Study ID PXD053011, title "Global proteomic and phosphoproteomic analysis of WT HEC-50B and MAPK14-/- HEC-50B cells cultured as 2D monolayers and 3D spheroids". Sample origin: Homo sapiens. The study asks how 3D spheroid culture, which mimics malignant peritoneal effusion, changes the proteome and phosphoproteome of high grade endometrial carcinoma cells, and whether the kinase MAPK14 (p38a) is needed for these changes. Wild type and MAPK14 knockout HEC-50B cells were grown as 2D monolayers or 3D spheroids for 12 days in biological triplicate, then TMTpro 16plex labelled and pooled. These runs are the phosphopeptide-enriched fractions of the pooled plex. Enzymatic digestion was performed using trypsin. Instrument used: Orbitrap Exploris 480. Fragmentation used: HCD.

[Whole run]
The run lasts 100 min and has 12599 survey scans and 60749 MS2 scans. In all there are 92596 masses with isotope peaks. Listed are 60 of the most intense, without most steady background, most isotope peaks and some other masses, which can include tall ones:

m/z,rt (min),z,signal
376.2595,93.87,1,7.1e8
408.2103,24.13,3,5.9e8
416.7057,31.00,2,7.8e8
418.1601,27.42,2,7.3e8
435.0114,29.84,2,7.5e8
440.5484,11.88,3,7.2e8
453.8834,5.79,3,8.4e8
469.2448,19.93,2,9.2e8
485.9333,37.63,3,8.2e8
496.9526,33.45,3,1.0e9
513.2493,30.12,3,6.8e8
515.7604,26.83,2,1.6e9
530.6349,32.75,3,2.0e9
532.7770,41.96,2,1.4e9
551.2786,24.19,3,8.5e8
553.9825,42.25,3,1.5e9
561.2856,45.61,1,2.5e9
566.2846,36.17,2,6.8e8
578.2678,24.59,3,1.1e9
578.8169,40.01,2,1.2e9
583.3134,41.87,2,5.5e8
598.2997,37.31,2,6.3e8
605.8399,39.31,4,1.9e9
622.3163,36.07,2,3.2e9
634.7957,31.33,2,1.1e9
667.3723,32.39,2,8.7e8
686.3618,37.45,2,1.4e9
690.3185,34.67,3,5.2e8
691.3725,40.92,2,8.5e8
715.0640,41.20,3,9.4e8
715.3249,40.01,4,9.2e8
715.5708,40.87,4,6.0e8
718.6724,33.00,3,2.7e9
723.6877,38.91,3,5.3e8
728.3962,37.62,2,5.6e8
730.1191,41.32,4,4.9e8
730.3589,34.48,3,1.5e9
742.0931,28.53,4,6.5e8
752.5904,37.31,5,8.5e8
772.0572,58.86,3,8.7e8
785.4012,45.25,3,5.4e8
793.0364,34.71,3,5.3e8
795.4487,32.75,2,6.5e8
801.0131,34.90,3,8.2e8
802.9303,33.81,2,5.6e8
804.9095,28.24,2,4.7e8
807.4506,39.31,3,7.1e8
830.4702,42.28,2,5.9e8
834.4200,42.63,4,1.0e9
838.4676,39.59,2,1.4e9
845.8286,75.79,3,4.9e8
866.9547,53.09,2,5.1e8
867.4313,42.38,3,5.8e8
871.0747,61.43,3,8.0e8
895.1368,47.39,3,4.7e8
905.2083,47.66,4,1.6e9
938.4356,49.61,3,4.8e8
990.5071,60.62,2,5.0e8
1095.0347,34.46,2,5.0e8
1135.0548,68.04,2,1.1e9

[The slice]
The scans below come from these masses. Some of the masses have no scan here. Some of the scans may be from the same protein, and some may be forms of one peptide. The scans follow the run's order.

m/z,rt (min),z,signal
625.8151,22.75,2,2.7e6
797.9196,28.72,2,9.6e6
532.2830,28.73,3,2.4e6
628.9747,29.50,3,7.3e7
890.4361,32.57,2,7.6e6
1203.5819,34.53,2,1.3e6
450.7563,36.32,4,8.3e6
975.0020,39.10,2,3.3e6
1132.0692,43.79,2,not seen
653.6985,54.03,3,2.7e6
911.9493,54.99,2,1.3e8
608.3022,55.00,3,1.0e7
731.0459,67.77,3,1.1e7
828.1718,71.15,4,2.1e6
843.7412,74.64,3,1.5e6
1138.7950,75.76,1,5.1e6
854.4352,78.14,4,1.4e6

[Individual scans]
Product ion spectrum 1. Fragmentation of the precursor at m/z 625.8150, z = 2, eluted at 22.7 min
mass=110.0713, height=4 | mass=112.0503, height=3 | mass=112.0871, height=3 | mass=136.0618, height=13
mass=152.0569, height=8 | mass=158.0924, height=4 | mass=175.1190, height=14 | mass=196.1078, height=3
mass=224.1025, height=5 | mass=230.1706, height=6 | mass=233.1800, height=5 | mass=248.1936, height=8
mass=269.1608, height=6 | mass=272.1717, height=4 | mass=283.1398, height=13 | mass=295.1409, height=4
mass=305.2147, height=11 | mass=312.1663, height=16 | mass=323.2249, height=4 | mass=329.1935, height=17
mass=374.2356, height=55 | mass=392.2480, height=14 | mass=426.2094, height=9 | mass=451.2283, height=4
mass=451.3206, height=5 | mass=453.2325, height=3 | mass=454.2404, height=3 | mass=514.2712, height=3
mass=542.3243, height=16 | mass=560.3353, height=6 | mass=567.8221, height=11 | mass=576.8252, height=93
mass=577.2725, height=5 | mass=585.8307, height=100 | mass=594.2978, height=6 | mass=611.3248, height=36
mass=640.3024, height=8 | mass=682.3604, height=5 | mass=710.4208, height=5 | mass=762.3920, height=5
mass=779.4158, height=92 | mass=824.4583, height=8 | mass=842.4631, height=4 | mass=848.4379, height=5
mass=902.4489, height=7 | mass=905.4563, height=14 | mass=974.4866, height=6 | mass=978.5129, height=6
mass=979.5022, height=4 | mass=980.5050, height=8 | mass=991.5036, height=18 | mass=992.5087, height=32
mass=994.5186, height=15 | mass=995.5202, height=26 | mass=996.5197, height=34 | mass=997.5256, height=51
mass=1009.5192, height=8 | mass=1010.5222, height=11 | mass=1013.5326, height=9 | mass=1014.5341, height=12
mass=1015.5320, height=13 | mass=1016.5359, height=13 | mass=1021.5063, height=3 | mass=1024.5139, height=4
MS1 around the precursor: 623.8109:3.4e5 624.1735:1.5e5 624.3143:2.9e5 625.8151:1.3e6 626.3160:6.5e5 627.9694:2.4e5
Ions assigned:
  112.0871 imm R-NH3
  158.0924 y1-NH3
  175.1190 y1
  283.1398 int PAN
  305.2147 intact tag
  312.1663 y3-NH3
  329.1935 y3
  426.2094 y4-NH3
  451.2283 int PAPAN
  514.2712 y5
  542.3243 b3-H3PO4
  576.8252 precursor-H3PO4++
  594.2978 y6-NH3
  611.3248 y6
  640.3024 b3
  682.3604 y7
  710.4208 b5-H3PO4
  762.3920 y8-NH3
  779.4158 y8
  824.4583 b6-H3PO4
Top candidate: [TMTpro]-S[Phospho]PAPANPGR
Chance of being right: 0.99
Competing matches: none found
Protein: Ribosomal protein S6 kinase alpha-4 (RPS6KA4, O75676)

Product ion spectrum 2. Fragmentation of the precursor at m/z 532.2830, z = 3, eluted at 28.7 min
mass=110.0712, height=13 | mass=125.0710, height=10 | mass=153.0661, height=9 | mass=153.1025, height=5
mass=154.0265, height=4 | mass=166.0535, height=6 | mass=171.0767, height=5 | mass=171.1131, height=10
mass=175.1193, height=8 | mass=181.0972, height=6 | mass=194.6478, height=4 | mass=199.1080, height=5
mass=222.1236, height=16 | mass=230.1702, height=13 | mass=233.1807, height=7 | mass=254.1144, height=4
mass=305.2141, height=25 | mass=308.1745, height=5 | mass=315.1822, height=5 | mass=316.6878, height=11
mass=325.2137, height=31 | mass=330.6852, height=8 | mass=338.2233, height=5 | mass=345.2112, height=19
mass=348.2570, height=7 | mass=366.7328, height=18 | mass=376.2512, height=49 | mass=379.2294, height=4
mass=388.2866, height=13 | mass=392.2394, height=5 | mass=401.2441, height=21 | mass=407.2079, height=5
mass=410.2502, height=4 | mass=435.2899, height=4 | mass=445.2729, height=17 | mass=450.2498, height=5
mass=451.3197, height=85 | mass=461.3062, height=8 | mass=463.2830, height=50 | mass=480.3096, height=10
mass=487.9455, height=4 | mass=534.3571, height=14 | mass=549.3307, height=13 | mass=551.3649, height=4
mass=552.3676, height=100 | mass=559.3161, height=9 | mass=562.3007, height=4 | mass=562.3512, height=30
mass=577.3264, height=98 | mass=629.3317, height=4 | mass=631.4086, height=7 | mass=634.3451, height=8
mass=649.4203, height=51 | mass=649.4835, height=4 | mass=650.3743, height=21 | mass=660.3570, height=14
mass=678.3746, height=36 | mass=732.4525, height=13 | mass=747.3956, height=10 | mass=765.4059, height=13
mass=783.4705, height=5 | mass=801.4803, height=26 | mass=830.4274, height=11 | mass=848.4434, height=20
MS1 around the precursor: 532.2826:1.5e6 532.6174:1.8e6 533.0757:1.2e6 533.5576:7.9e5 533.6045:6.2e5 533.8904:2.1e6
Ions assigned:
  171.1131 int PT-CO
  181.0972 int PT-H2O
  199.1080 int PT
  305.2141 intact tag
  325.2137 y3++
  348.2570 a1
  366.7328 y4-H3PO4++
  376.2512 b1
  407.2079 y4-NH3++
  410.2502 y5-H3PO4++
  435.2899 a2
  445.2729 b2-H2O
  451.3197 y1
  463.2830 b2
  534.3571 y2-H2O
  549.3307 a3
  552.3676 y2
  559.3161 b3-H2O
  577.3264 b3
  631.4086 y3-H2O
  649.4203 y3
  650.3743 a4
  660.3570 b4-H2O
  678.3746 b4
  732.4525 y4-H3PO4
  747.3956 b5-H2O
  765.4059 b5
  830.4274 y4
  848.4434 b6-H3PO4
Top candidate: [TMTpro]-ASNTST[Phospho]PTK[TMTpro]
Chance of being right: 0.99
Competing matches: none found
Protein: Cyclin-dependent kinase 13 (CDK13, Q14004)

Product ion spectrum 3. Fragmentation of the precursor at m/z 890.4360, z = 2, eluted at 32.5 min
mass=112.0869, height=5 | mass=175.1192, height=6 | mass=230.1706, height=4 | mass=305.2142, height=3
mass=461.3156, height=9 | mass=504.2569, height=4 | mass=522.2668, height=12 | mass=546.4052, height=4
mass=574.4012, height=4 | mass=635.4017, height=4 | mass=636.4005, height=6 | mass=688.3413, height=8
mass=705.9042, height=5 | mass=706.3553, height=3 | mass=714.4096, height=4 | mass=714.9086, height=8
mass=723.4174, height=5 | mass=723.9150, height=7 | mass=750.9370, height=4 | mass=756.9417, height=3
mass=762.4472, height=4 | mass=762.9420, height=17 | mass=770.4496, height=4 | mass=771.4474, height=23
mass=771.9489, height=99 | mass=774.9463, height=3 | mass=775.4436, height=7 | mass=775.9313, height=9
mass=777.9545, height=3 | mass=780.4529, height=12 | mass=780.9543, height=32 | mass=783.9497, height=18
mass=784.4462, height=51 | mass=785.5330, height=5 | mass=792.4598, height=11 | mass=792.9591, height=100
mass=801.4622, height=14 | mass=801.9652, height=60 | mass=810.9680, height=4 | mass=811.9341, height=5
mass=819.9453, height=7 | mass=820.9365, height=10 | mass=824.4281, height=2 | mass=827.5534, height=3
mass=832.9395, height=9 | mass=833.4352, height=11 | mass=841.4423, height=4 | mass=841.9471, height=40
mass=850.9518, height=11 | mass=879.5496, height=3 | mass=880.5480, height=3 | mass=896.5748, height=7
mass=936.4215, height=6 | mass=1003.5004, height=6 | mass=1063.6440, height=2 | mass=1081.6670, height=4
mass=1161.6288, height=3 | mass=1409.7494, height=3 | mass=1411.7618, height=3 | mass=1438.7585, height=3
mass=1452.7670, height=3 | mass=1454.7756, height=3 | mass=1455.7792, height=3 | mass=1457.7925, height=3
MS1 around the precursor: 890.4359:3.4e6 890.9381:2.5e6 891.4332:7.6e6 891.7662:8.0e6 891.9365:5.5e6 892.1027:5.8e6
Ions assigned:
  112.0869 imm R-NH3
  175.1192 y1
  305.2142 intact tag
  461.3156 b1
  504.2569 y4-H2O
  522.2668 y4
  546.4052 a2
  574.4012 b2
  688.3413 y6-H3PO4
  827.5534 b4
  841.4423 precursor-H3PO4++
  896.5748 b5-H3PO4
Top candidate: [TMTpro]-RLPRS[Phospho]PS[Phospho]PYSR
Chance of being right: 0.80
Competing matches: [TMTpro]-RLPRS[Phospho]PSPYS[Phospho]R [0.10]
Too few site-determining ions to place the modification firmly.
Protein: Cyclin-dependent kinase 13 (CDK13, Q14004)

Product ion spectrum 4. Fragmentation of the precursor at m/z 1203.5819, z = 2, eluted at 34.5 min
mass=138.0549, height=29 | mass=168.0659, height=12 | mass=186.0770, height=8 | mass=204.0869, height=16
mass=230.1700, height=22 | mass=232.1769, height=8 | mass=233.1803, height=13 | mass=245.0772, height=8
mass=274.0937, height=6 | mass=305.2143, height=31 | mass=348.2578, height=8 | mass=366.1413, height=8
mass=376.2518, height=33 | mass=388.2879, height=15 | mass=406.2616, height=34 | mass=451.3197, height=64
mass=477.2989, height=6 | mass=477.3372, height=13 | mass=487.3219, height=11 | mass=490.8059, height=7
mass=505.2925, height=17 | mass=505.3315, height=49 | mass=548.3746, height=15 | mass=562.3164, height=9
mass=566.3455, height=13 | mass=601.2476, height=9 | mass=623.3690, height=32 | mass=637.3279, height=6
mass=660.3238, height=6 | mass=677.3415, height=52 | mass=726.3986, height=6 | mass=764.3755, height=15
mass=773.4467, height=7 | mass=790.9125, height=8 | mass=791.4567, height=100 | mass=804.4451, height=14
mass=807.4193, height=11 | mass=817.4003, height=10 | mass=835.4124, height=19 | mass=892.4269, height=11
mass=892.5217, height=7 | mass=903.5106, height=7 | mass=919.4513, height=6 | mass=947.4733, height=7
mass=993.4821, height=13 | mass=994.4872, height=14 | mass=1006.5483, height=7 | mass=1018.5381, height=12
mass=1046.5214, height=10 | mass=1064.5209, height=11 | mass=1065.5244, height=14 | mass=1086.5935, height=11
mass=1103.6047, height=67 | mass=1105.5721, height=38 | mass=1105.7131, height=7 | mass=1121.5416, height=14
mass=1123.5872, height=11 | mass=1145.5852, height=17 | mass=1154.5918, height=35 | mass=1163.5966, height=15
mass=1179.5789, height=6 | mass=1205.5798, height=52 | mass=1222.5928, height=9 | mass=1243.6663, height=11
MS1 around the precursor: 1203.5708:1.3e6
Ions assigned:
  305.2143 intact tag
  348.2578 a1
  376.2518 b1
  451.3197 y1
  477.2989 a2
  505.2925 b2
  562.3164 b3
  566.3455 y2
  623.3690 y3
  677.3415 b4
  764.3755 b5
  773.4467 y5-H2O
  791.4567 y5
  807.4193 a6
  817.4003 b6-H2O
  835.4124 b6
  892.4269 b7
  993.4821 b8
  994.4872 b8 isotope
  1006.5483 y8
  1064.5209 b9
  1065.5244 b9 isotope
  1103.6047 y9
  1121.5416 b10
  1243.6663 y11-H3PO4
Top candidate: [TMTpro]-AEGDSAGTAGT[Phospho]PGGTPAGDK[TMTpro] selected as M+1
Chance of being right: 0.98
Competing matches: none found
Protein: SWI/SNF-related matrix-associated actin-dependent regulator of chromatin subfamily D member 2 (SMARCD2, Q92925)

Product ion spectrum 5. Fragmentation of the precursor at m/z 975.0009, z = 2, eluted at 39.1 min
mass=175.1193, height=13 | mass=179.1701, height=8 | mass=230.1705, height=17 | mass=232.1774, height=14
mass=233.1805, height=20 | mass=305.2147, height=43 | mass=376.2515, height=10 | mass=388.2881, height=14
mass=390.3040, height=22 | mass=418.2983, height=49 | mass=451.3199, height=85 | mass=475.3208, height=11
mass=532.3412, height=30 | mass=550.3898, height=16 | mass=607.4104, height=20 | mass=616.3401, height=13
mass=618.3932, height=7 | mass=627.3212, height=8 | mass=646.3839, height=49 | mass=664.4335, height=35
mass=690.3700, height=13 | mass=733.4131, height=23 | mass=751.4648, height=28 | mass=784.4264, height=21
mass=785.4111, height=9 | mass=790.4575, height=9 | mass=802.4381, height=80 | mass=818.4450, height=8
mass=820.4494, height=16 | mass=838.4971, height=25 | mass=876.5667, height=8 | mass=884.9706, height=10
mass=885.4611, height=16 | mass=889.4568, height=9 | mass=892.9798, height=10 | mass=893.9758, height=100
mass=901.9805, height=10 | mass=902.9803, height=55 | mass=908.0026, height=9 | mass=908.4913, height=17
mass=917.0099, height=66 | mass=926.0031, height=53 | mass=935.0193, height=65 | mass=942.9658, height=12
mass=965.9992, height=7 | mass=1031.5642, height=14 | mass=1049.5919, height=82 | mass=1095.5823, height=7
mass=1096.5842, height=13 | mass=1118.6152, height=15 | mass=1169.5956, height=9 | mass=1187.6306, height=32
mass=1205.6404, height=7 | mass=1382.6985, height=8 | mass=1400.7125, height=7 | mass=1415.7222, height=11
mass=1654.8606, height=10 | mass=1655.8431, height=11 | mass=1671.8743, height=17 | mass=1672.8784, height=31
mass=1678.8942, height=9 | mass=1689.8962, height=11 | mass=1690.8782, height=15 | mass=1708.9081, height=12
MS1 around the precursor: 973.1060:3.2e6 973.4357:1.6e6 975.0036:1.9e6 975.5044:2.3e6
Ions assigned:
  305.2147 intact tag
  390.3040 a1
  418.2983 b1
  451.3199 y1
  532.3412 b2
  550.3898 y2
  607.4104 y3
  618.3932 a3
  646.3839 b3
  664.4335 y4
  733.4131 b4
  751.4648 y5
  802.4381 b5-H3PO4
  838.4971 y6
  965.9992 precursor-H2O++
  1049.5919 y8
  1118.6152 y9-H3PO4
  1205.6404 y10-H3PO4
  1400.7125 b12-H3PO4
Top candidate: [TMTpro]-LNNSS[Phospho]PNSSGGVK[TMTpro]
Chance of being right: 0.98
Competing matches: none found
Protein: RNA polymerase II elongation factor ELL2 (ELL2, O00472)

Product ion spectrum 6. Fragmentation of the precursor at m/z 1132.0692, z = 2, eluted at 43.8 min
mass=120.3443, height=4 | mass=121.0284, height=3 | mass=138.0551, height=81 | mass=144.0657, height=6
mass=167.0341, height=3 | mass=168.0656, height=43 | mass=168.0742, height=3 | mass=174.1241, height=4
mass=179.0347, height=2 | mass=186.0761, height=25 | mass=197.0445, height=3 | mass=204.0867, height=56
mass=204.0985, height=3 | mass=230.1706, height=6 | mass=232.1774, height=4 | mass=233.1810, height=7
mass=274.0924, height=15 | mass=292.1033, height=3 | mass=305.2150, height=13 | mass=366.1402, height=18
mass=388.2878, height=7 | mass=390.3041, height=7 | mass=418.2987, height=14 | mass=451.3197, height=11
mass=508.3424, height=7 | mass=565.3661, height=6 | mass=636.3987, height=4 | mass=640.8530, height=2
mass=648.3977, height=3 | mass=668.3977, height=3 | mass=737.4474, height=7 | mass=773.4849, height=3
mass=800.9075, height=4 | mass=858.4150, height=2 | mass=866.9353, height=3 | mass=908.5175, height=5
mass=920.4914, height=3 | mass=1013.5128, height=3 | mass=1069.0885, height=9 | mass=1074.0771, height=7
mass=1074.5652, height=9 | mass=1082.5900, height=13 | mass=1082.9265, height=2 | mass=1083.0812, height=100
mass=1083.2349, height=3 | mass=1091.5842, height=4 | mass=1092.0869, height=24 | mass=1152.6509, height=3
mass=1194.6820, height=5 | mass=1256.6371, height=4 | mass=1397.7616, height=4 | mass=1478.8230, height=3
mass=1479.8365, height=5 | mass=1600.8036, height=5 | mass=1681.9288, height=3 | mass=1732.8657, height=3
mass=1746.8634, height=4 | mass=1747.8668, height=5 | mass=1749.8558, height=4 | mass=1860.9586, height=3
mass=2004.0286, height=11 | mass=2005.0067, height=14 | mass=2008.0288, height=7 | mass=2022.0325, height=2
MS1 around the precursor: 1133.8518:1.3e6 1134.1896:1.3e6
Ions assigned:
  305.2150 intact tag
  390.3041 a1
  418.2987 b1
  451.3197 y1
  565.3661 y2
  640.8530 y8-H3PO4++
  648.3977 y3-H3PO4
  668.3977 b3
  908.5175 y5-H3PO4
  1013.5128 b6
  1082.5900 precursor-H3PO4++
  1256.6371 b8
  1746.8634 y12-H3PO4
  1747.8668 y12-H3PO4 isotope
Top candidate: [TMTpro]-LYSSEESRPYT[Phospho]NK[TMTpro] selected as M+1
Chance of being right: 0.80
Competing matches: none found
Protein: Cyclin-dependent kinase 13 (CDK13, Q14004), if the peptide is right

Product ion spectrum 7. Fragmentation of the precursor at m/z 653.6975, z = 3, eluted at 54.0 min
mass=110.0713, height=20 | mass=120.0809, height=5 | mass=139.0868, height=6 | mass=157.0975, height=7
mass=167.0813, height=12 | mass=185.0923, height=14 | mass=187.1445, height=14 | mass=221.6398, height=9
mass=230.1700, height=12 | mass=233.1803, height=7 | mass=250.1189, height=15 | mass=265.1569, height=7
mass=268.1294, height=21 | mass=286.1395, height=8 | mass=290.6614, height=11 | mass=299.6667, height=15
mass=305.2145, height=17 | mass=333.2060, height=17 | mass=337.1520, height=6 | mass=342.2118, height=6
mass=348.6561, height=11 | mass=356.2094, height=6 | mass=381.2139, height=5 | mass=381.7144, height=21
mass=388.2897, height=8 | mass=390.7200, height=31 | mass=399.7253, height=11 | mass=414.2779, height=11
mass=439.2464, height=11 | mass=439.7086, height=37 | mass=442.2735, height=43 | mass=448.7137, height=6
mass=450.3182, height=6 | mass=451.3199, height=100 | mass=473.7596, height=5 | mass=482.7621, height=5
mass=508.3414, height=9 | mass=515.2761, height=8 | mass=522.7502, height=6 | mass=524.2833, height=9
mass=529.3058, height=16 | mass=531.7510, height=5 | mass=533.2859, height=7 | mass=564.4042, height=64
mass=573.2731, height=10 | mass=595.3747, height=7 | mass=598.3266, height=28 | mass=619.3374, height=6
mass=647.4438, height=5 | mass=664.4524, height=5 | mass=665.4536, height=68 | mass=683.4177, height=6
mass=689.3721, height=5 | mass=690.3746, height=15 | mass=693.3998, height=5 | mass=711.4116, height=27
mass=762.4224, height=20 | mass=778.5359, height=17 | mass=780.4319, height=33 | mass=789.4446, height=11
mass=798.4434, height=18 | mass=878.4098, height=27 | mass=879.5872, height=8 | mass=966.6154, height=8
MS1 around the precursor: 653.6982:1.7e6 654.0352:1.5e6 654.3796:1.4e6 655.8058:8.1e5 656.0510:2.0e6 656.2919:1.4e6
Ions assigned:
  110.0713 imm H
  157.0975 int SP-CO
  167.0813 int SP-H2O
  185.0923 int SP
  221.6398 b1++
  265.1569 b2++
  268.1294 int PST-H2O
  286.1395 int PST
  299.6667 b3-H3PO4++
  305.2145 intact tag
  348.6561 b3++
  356.2094 b4-H3PO4++
  399.7253 b5-H3PO4++
  414.2779 a1
  439.7086 b5-H2O++
  442.2735 b1
  448.7137 b5++
  451.3199 y1
  529.3058 b2
  531.7510 b7-H2O++
  564.4042 y2
  598.3266 b3-H3PO4
  647.4438 y3-H2O
  665.4536 y3
  711.4116 b4-H3PO4
  778.5359 y4
  798.4434 b5-H3PO4
  878.4098 b5-H2O
  879.5872 y5
  966.6154 y6
Top candidate: [TMTpro]-HSS[Phospho]ISPSTLTLK[TMTpro]
Chance of being right: 0.98
Competing matches: none found
Protein: Cyclin-dependent kinase 13 (CDK13, Q14004)

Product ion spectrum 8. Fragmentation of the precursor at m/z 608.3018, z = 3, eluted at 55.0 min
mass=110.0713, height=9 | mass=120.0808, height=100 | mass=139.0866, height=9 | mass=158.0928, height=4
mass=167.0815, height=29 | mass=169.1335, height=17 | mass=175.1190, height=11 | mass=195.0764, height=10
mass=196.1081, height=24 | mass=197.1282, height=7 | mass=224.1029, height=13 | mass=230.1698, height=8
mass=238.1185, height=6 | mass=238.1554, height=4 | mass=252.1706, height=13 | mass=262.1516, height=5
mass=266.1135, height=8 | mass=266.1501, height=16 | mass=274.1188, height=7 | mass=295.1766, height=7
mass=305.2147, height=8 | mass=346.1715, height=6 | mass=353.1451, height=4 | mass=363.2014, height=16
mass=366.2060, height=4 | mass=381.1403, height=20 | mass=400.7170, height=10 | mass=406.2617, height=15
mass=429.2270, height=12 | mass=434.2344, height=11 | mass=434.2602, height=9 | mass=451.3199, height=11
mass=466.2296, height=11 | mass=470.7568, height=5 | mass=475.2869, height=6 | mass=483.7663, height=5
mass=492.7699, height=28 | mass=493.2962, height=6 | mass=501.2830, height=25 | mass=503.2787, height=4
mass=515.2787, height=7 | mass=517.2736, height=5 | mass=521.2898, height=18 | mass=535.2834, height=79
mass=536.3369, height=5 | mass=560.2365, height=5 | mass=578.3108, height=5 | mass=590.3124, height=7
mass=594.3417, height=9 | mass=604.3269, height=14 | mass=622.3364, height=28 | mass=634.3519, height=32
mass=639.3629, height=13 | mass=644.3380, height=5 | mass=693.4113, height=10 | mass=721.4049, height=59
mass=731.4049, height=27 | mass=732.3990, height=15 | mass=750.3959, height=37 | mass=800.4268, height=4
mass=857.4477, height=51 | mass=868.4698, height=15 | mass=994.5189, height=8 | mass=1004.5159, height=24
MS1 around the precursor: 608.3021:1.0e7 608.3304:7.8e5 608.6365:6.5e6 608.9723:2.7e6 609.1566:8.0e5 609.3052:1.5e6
Ions assigned:
  120.0808 imm F
  158.0928 y1-NH3
  169.1335 int PV-CO
  175.1190 y1
  197.1282 int PV
  262.1516 y2
  305.2147 intact tag
  346.1715 y3-NH3
  363.2014 y3
  366.2060 y7++
  400.7170 y8-H3PO4++
  406.2617 b1
  429.2270 y9-H3PO4++
  434.2344 y4
  475.2869 b2-H2O
  493.2962 b2
  517.2736 y5-H2O
  535.2834 y5
  590.3124 b3-H2O
  634.3519 y6
  693.4113 a4
  721.4049 b4
  731.4049 y7
  800.4268 y8-H3PO4
  857.4477 y9-H3PO4
  868.4698 b5
  994.5189 b7-H3PO4
  1004.5159 y10-H3PO4
Top candidate: [TMTpro]-TSDIFGS[Phospho]PVTATSR
Chance of being right: 0.99
Competing matches: none found
Protein: Jupiter microtubule associated homolog 2 (JPT2, Q9H910)

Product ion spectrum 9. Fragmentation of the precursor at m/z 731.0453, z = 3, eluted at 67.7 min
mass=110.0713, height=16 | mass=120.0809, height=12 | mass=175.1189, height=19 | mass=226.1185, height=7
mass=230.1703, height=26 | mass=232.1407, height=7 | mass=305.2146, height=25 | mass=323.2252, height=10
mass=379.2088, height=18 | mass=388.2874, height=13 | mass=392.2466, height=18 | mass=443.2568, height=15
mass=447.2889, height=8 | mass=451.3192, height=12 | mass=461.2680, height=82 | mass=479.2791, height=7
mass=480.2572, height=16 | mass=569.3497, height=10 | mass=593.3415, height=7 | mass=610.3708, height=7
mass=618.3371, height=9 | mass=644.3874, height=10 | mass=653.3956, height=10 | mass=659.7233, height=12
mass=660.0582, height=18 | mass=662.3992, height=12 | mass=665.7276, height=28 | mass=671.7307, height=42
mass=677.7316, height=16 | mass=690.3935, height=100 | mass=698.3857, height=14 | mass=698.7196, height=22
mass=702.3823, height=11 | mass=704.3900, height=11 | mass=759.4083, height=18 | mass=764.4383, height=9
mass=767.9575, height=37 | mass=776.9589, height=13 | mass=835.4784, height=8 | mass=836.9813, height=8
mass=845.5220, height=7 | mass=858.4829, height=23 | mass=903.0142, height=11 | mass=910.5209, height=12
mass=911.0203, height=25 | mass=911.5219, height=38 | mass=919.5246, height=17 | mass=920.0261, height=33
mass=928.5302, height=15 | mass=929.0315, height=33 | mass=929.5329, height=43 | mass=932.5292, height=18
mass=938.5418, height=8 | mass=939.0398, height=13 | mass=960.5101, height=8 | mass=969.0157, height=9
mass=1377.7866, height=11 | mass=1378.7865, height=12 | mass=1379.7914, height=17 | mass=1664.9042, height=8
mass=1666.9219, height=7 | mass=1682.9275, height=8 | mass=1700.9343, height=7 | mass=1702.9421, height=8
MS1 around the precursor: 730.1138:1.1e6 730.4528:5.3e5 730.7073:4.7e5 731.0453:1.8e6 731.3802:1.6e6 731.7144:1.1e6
Ions assigned:
  120.0809 imm F
  175.1189 y1
  232.1407 y2
  305.2146 intact tag
  379.2088 y3
  392.2466 b1
  461.2680 b2-H3PO4
  480.2572 y4
  569.3497 b5-H3PO4++
  593.3415 y5
  618.3371 b5++
  690.3935 y6
  698.3857 precursor-H3PO4+++
  698.7196 precursor-H3PO4+++ isotope
  702.3823 b7-H3PO4++
  759.4083 y7-H3PO4
  767.9575 y11-H3PO4++
  858.4829 y8-H3PO4
Top candidate: [TMTpro]-SS[Phospho]PFK[TMTpro]VS[Phospho]PLTFGR
Chance of being right: 0.99
Competing matches: none found
Protein: Caveolae-associated protein 2 (CAVIN2, O95810)

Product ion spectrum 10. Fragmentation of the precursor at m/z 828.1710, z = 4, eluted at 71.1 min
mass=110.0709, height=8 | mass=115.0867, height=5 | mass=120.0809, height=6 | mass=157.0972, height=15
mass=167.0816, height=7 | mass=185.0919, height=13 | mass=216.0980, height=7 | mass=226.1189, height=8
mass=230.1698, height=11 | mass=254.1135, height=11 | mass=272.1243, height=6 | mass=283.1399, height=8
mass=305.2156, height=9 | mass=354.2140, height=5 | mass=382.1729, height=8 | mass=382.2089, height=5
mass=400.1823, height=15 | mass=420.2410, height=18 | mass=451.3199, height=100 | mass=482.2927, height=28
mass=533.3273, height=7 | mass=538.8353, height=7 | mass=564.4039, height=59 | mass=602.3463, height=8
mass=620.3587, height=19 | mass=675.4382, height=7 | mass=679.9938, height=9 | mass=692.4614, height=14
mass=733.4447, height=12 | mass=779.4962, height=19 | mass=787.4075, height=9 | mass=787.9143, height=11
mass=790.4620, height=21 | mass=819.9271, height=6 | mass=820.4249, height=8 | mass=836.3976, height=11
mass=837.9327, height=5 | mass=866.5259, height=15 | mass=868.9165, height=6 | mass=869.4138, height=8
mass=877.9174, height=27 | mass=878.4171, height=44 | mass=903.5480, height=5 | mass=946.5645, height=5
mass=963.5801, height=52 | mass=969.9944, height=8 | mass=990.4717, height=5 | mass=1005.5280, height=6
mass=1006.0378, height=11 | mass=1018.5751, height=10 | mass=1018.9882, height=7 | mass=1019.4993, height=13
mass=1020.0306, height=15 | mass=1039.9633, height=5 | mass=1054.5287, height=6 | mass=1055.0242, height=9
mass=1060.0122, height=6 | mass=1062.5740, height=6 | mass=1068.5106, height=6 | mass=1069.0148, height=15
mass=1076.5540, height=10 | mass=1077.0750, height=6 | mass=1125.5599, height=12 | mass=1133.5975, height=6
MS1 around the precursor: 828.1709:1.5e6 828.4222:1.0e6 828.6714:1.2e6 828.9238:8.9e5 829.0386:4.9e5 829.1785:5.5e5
Ions assigned:
  157.0972 int GV
  167.0816 int PS-H2O
  185.0919 int PS
  216.0980 int TN
  226.1189 int PQ
  254.1135 int PSS-H2O
  272.1243 int PSS
  283.1399 int PQG
  305.2156 intact tag
  382.2089 int PQGV
  400.1823 int PSSQ
  420.2410 b1
  451.3199 y1
  482.2927 y6++
  533.3273 b2
  538.8353 y7++
  564.4039 y2
  602.3463 b3-H2O
  620.3587 b3
  675.4382 y3-NH3
  692.4614 y3
  733.4447 b4
  779.4962 y4
  787.4075 b12-H3PO4++
  787.9143 b12-H3PO4++ isotope
  790.4620 b5
  836.3976 b12++
  866.5259 y5
  877.9174 b13-H3PO4++
  878.4171 b13-H3PO4++ isotope
  903.5480 b6
  963.5801 y6
  990.4717 b15-H3PO4++
  1018.5751 b7
  1018.9882 b16-H3PO4++
  1068.5106 b17-H3PO4++
  1069.0148 b17-H3PO4++ isotope
  1133.5975 b8
Top candidate: [TMTpro]-DLSLGLDDS[Phospho]RTNT[Phospho]PQGVLPSSQLK[TMTpro]
Chance of being right: 0.70
Competing matches: [TMTpro]-DLSLGLDDSRT[Phospho]NT[Phospho]PQGVLPSSQLK[TMTpro] [0.25]
Too few site-determining ions to place the modification firmly.
Protein: Cyclin-dependent kinase 13 (CDK13, Q14004)

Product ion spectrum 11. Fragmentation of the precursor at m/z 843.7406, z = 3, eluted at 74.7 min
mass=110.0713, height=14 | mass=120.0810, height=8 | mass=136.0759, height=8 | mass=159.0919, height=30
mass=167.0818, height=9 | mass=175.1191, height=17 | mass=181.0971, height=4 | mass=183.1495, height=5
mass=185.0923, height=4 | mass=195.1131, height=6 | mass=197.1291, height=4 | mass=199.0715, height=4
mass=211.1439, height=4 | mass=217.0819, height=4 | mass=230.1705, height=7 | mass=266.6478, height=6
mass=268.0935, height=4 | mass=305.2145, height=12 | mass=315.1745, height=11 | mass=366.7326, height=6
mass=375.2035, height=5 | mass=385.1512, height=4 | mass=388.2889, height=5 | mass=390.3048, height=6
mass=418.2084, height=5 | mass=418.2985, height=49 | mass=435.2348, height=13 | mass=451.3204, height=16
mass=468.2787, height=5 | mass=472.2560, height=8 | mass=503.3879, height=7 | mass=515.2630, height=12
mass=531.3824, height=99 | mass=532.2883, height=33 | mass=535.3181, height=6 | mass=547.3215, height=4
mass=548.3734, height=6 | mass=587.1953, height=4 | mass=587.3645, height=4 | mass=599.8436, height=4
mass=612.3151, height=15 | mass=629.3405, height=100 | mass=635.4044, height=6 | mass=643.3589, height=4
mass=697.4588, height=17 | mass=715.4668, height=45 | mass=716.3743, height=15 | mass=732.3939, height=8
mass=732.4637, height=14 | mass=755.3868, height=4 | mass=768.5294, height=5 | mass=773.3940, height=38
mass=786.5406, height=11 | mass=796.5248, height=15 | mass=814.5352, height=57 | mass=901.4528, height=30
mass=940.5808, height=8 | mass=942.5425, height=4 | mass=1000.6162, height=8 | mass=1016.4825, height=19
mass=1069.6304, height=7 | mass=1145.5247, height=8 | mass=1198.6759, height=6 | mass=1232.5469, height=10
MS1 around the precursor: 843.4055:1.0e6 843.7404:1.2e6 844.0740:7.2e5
Ions assigned:
  136.0759 imm Y
  159.0919 imm W
  167.0818 int PS-H2O
  175.1191 y1
  183.1495 int LP-CO
  185.0923 int PS
  195.1131 int PP
  199.0715 int ES-H2O
  211.1439 int LP
  217.0819 int ES
  266.6478 y4++
  305.2145 intact tag
  315.1745 y5++
  390.3048 a1
  418.2084 y3-NH3
  418.2985 b1
  435.2348 y3
  503.3879 a2
  515.2630 y4-NH3
  531.3824 b2
  532.2883 y4
  612.3151 y5-NH3
  629.3405 y5
  697.4588 b4-H2O
  715.4668 b4
  716.3743 y6
  755.3868 y7-H2O
  773.3940 y7
  786.5406 a5
  796.5248 b5-H2O
  814.5352 b5
  901.4528 y9
  1000.6162 b6
  1016.4825 y10
  1069.6304 b7-H3PO4
  1145.5247 y11
  1198.6759 b8-H3PO4
  1232.5469 y12
Top candidate: [TMTpro]-LLPSVWS[Phospho]ESEDGAGSPPPYR selected as M+1
Chance of being right: 0.99
Competing matches: none found
Protein: Methyl-CpG-binding domain protein 1 (MBD1, Q9UIS9)

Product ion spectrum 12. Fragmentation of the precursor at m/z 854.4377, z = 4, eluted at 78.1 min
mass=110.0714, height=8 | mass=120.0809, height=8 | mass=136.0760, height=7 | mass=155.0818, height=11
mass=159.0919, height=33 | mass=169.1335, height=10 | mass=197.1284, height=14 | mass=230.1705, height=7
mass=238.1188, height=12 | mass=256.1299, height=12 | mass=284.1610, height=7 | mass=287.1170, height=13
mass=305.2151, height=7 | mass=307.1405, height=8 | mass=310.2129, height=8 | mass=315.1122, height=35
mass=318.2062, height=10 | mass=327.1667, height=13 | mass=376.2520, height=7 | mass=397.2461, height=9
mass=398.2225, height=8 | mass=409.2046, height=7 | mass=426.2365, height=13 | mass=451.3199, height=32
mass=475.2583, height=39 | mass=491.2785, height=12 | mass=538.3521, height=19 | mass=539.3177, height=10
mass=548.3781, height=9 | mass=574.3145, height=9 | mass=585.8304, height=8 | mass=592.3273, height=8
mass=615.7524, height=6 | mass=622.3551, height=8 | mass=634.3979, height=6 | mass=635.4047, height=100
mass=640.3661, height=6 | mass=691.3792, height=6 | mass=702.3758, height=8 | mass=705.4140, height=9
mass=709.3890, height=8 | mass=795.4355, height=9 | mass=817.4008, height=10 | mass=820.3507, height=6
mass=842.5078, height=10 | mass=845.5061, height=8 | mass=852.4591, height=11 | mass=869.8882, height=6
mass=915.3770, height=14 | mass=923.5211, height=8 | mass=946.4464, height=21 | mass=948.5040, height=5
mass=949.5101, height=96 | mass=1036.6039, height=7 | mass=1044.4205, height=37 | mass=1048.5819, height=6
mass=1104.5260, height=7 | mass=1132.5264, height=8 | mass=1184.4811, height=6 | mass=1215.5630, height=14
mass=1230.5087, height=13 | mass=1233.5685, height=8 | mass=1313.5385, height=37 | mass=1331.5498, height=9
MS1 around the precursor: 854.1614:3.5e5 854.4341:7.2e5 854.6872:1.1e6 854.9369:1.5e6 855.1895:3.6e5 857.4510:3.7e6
Ions assigned:
  155.0818 int PG
  159.0919 imm W
  169.1335 int PV-CO
  197.1284 int PV
  238.1188 int TPG-H2O
  256.1299 int TPG
  284.1610 int SPV
  305.2151 intact tag
  310.2129 int PVL
  315.1122 int PGC[Carbamidomethyl]
  318.2062 y3++
  327.1667 int PGTA
  376.2520 b1
  397.2461 int SPVL
  398.2225 y4++
  426.2365 int PGTAV
  451.3199 y1
  475.2583 y6++
  491.2785 b2
  538.3521 y2
  539.3177 int PGTAVL
  574.3145 b3-H3PO4
  622.3551 y9-NH3++
  635.4047 y3
  702.3758 b4-H3PO4
  795.4355 y4
  817.4008 b5-H3PO4
  852.4591 y5
  915.3770 b5
  946.4464 b6-H3PO4
  949.5101 y6
  1044.4205 b6
  1048.5819 y7
  1132.5264 b7-H3PO4
  1230.5087 b7
  1233.5685 b8-H3PO4
  1313.5385 b8-H2O
  1331.5498 b8
Top candidate: [TMTpro]-ADT[Phospho]QDEWTPGTAVLTSPVLVPGC[Carbamidomethyl]PSK[TMTpro]
Chance of being right: 0.99
Competing matches: none found
Protein: Methyl-CpG-binding domain protein 1 (MBD1, Q9UIS9)

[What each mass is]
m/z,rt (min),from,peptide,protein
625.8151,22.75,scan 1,[TMTpro]-S[Phospho]PAPANPGR,RPS6KA4
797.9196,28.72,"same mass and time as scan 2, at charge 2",[TMTpro]-ASNTST[Phospho]PTK[TMTpro],CDK13
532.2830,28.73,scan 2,[TMTpro]-ASNTST[Phospho]PTK[TMTpro],CDK13
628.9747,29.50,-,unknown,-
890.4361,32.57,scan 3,[TMTpro]-RLPRS[Phospho]PS[Phospho]PYSR (site uncertain),CDK13
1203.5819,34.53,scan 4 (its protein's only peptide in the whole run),[TMTpro]-AEGDSAGTAGT[Phospho]PGGTPAGDK[TMTpro] selected as M+1,SMARCD2 (rests on one peptide)
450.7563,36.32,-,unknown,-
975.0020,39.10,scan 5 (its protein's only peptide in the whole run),[TMTpro]-LNNSS[Phospho]PNSSGGVK[TMTpro],ELL2 (rests on one peptide)
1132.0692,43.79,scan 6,[TMTpro]-LYSSEESRPYT[Phospho]NK[TMTpro] selected as M+1 (uncertain),"CDK13, if the peptide is right"
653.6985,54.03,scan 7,[TMTpro]-HSS[Phospho]ISPSTLTLK[TMTpro],CDK13
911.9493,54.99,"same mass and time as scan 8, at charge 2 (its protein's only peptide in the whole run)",[TMTpro]-TSDIFGS[Phospho]PVTATSR,JPT2 (rests on one peptide)
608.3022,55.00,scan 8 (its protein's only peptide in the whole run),[TMTpro]-TSDIFGS[Phospho]PVTATSR,JPT2 (rests on one peptide)
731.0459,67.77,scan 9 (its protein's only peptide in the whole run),[TMTpro]-SS[Phospho]PFK[TMTpro]VS[Phospho]PLTFGR,CAVIN2 (rests on one peptide)
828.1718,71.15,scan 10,[TMTpro]-DLSLGLDDS[Phospho]RTNT[Phospho]PQGVLPSSQLK[TMTpro] (site uncertain),CDK13
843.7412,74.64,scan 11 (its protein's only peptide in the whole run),[TMTpro]-LLPSVWS[Phospho]ESEDGAGSPPPYR selected as M+1,MBD1 (rests on one peptide)
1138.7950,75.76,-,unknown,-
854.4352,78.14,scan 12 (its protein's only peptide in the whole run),[TMTpro]-ADT[Phospho]QDEWTPGTAVLTSPVLVPGC[Carbamidomethyl]PSK[TMTpro],MBD1 (rests on one peptide)

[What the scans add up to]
- Scans 2, 3, 7 and 10: 4 peptides of Cyclin-dependent kinase 13 (CDK13, Q14004). These scans cover residues 354-364, 435-446, 489-497 and 1046-1069 of its 1512 residues. Scan 6 may belong here too.
- Scans 11 and 12: 2 peptides of Methyl-CpG-binding domain protein 1 (MBD1, Q9UIS9). These scans cover residues 385-404 and 503-528 of its 605 residues.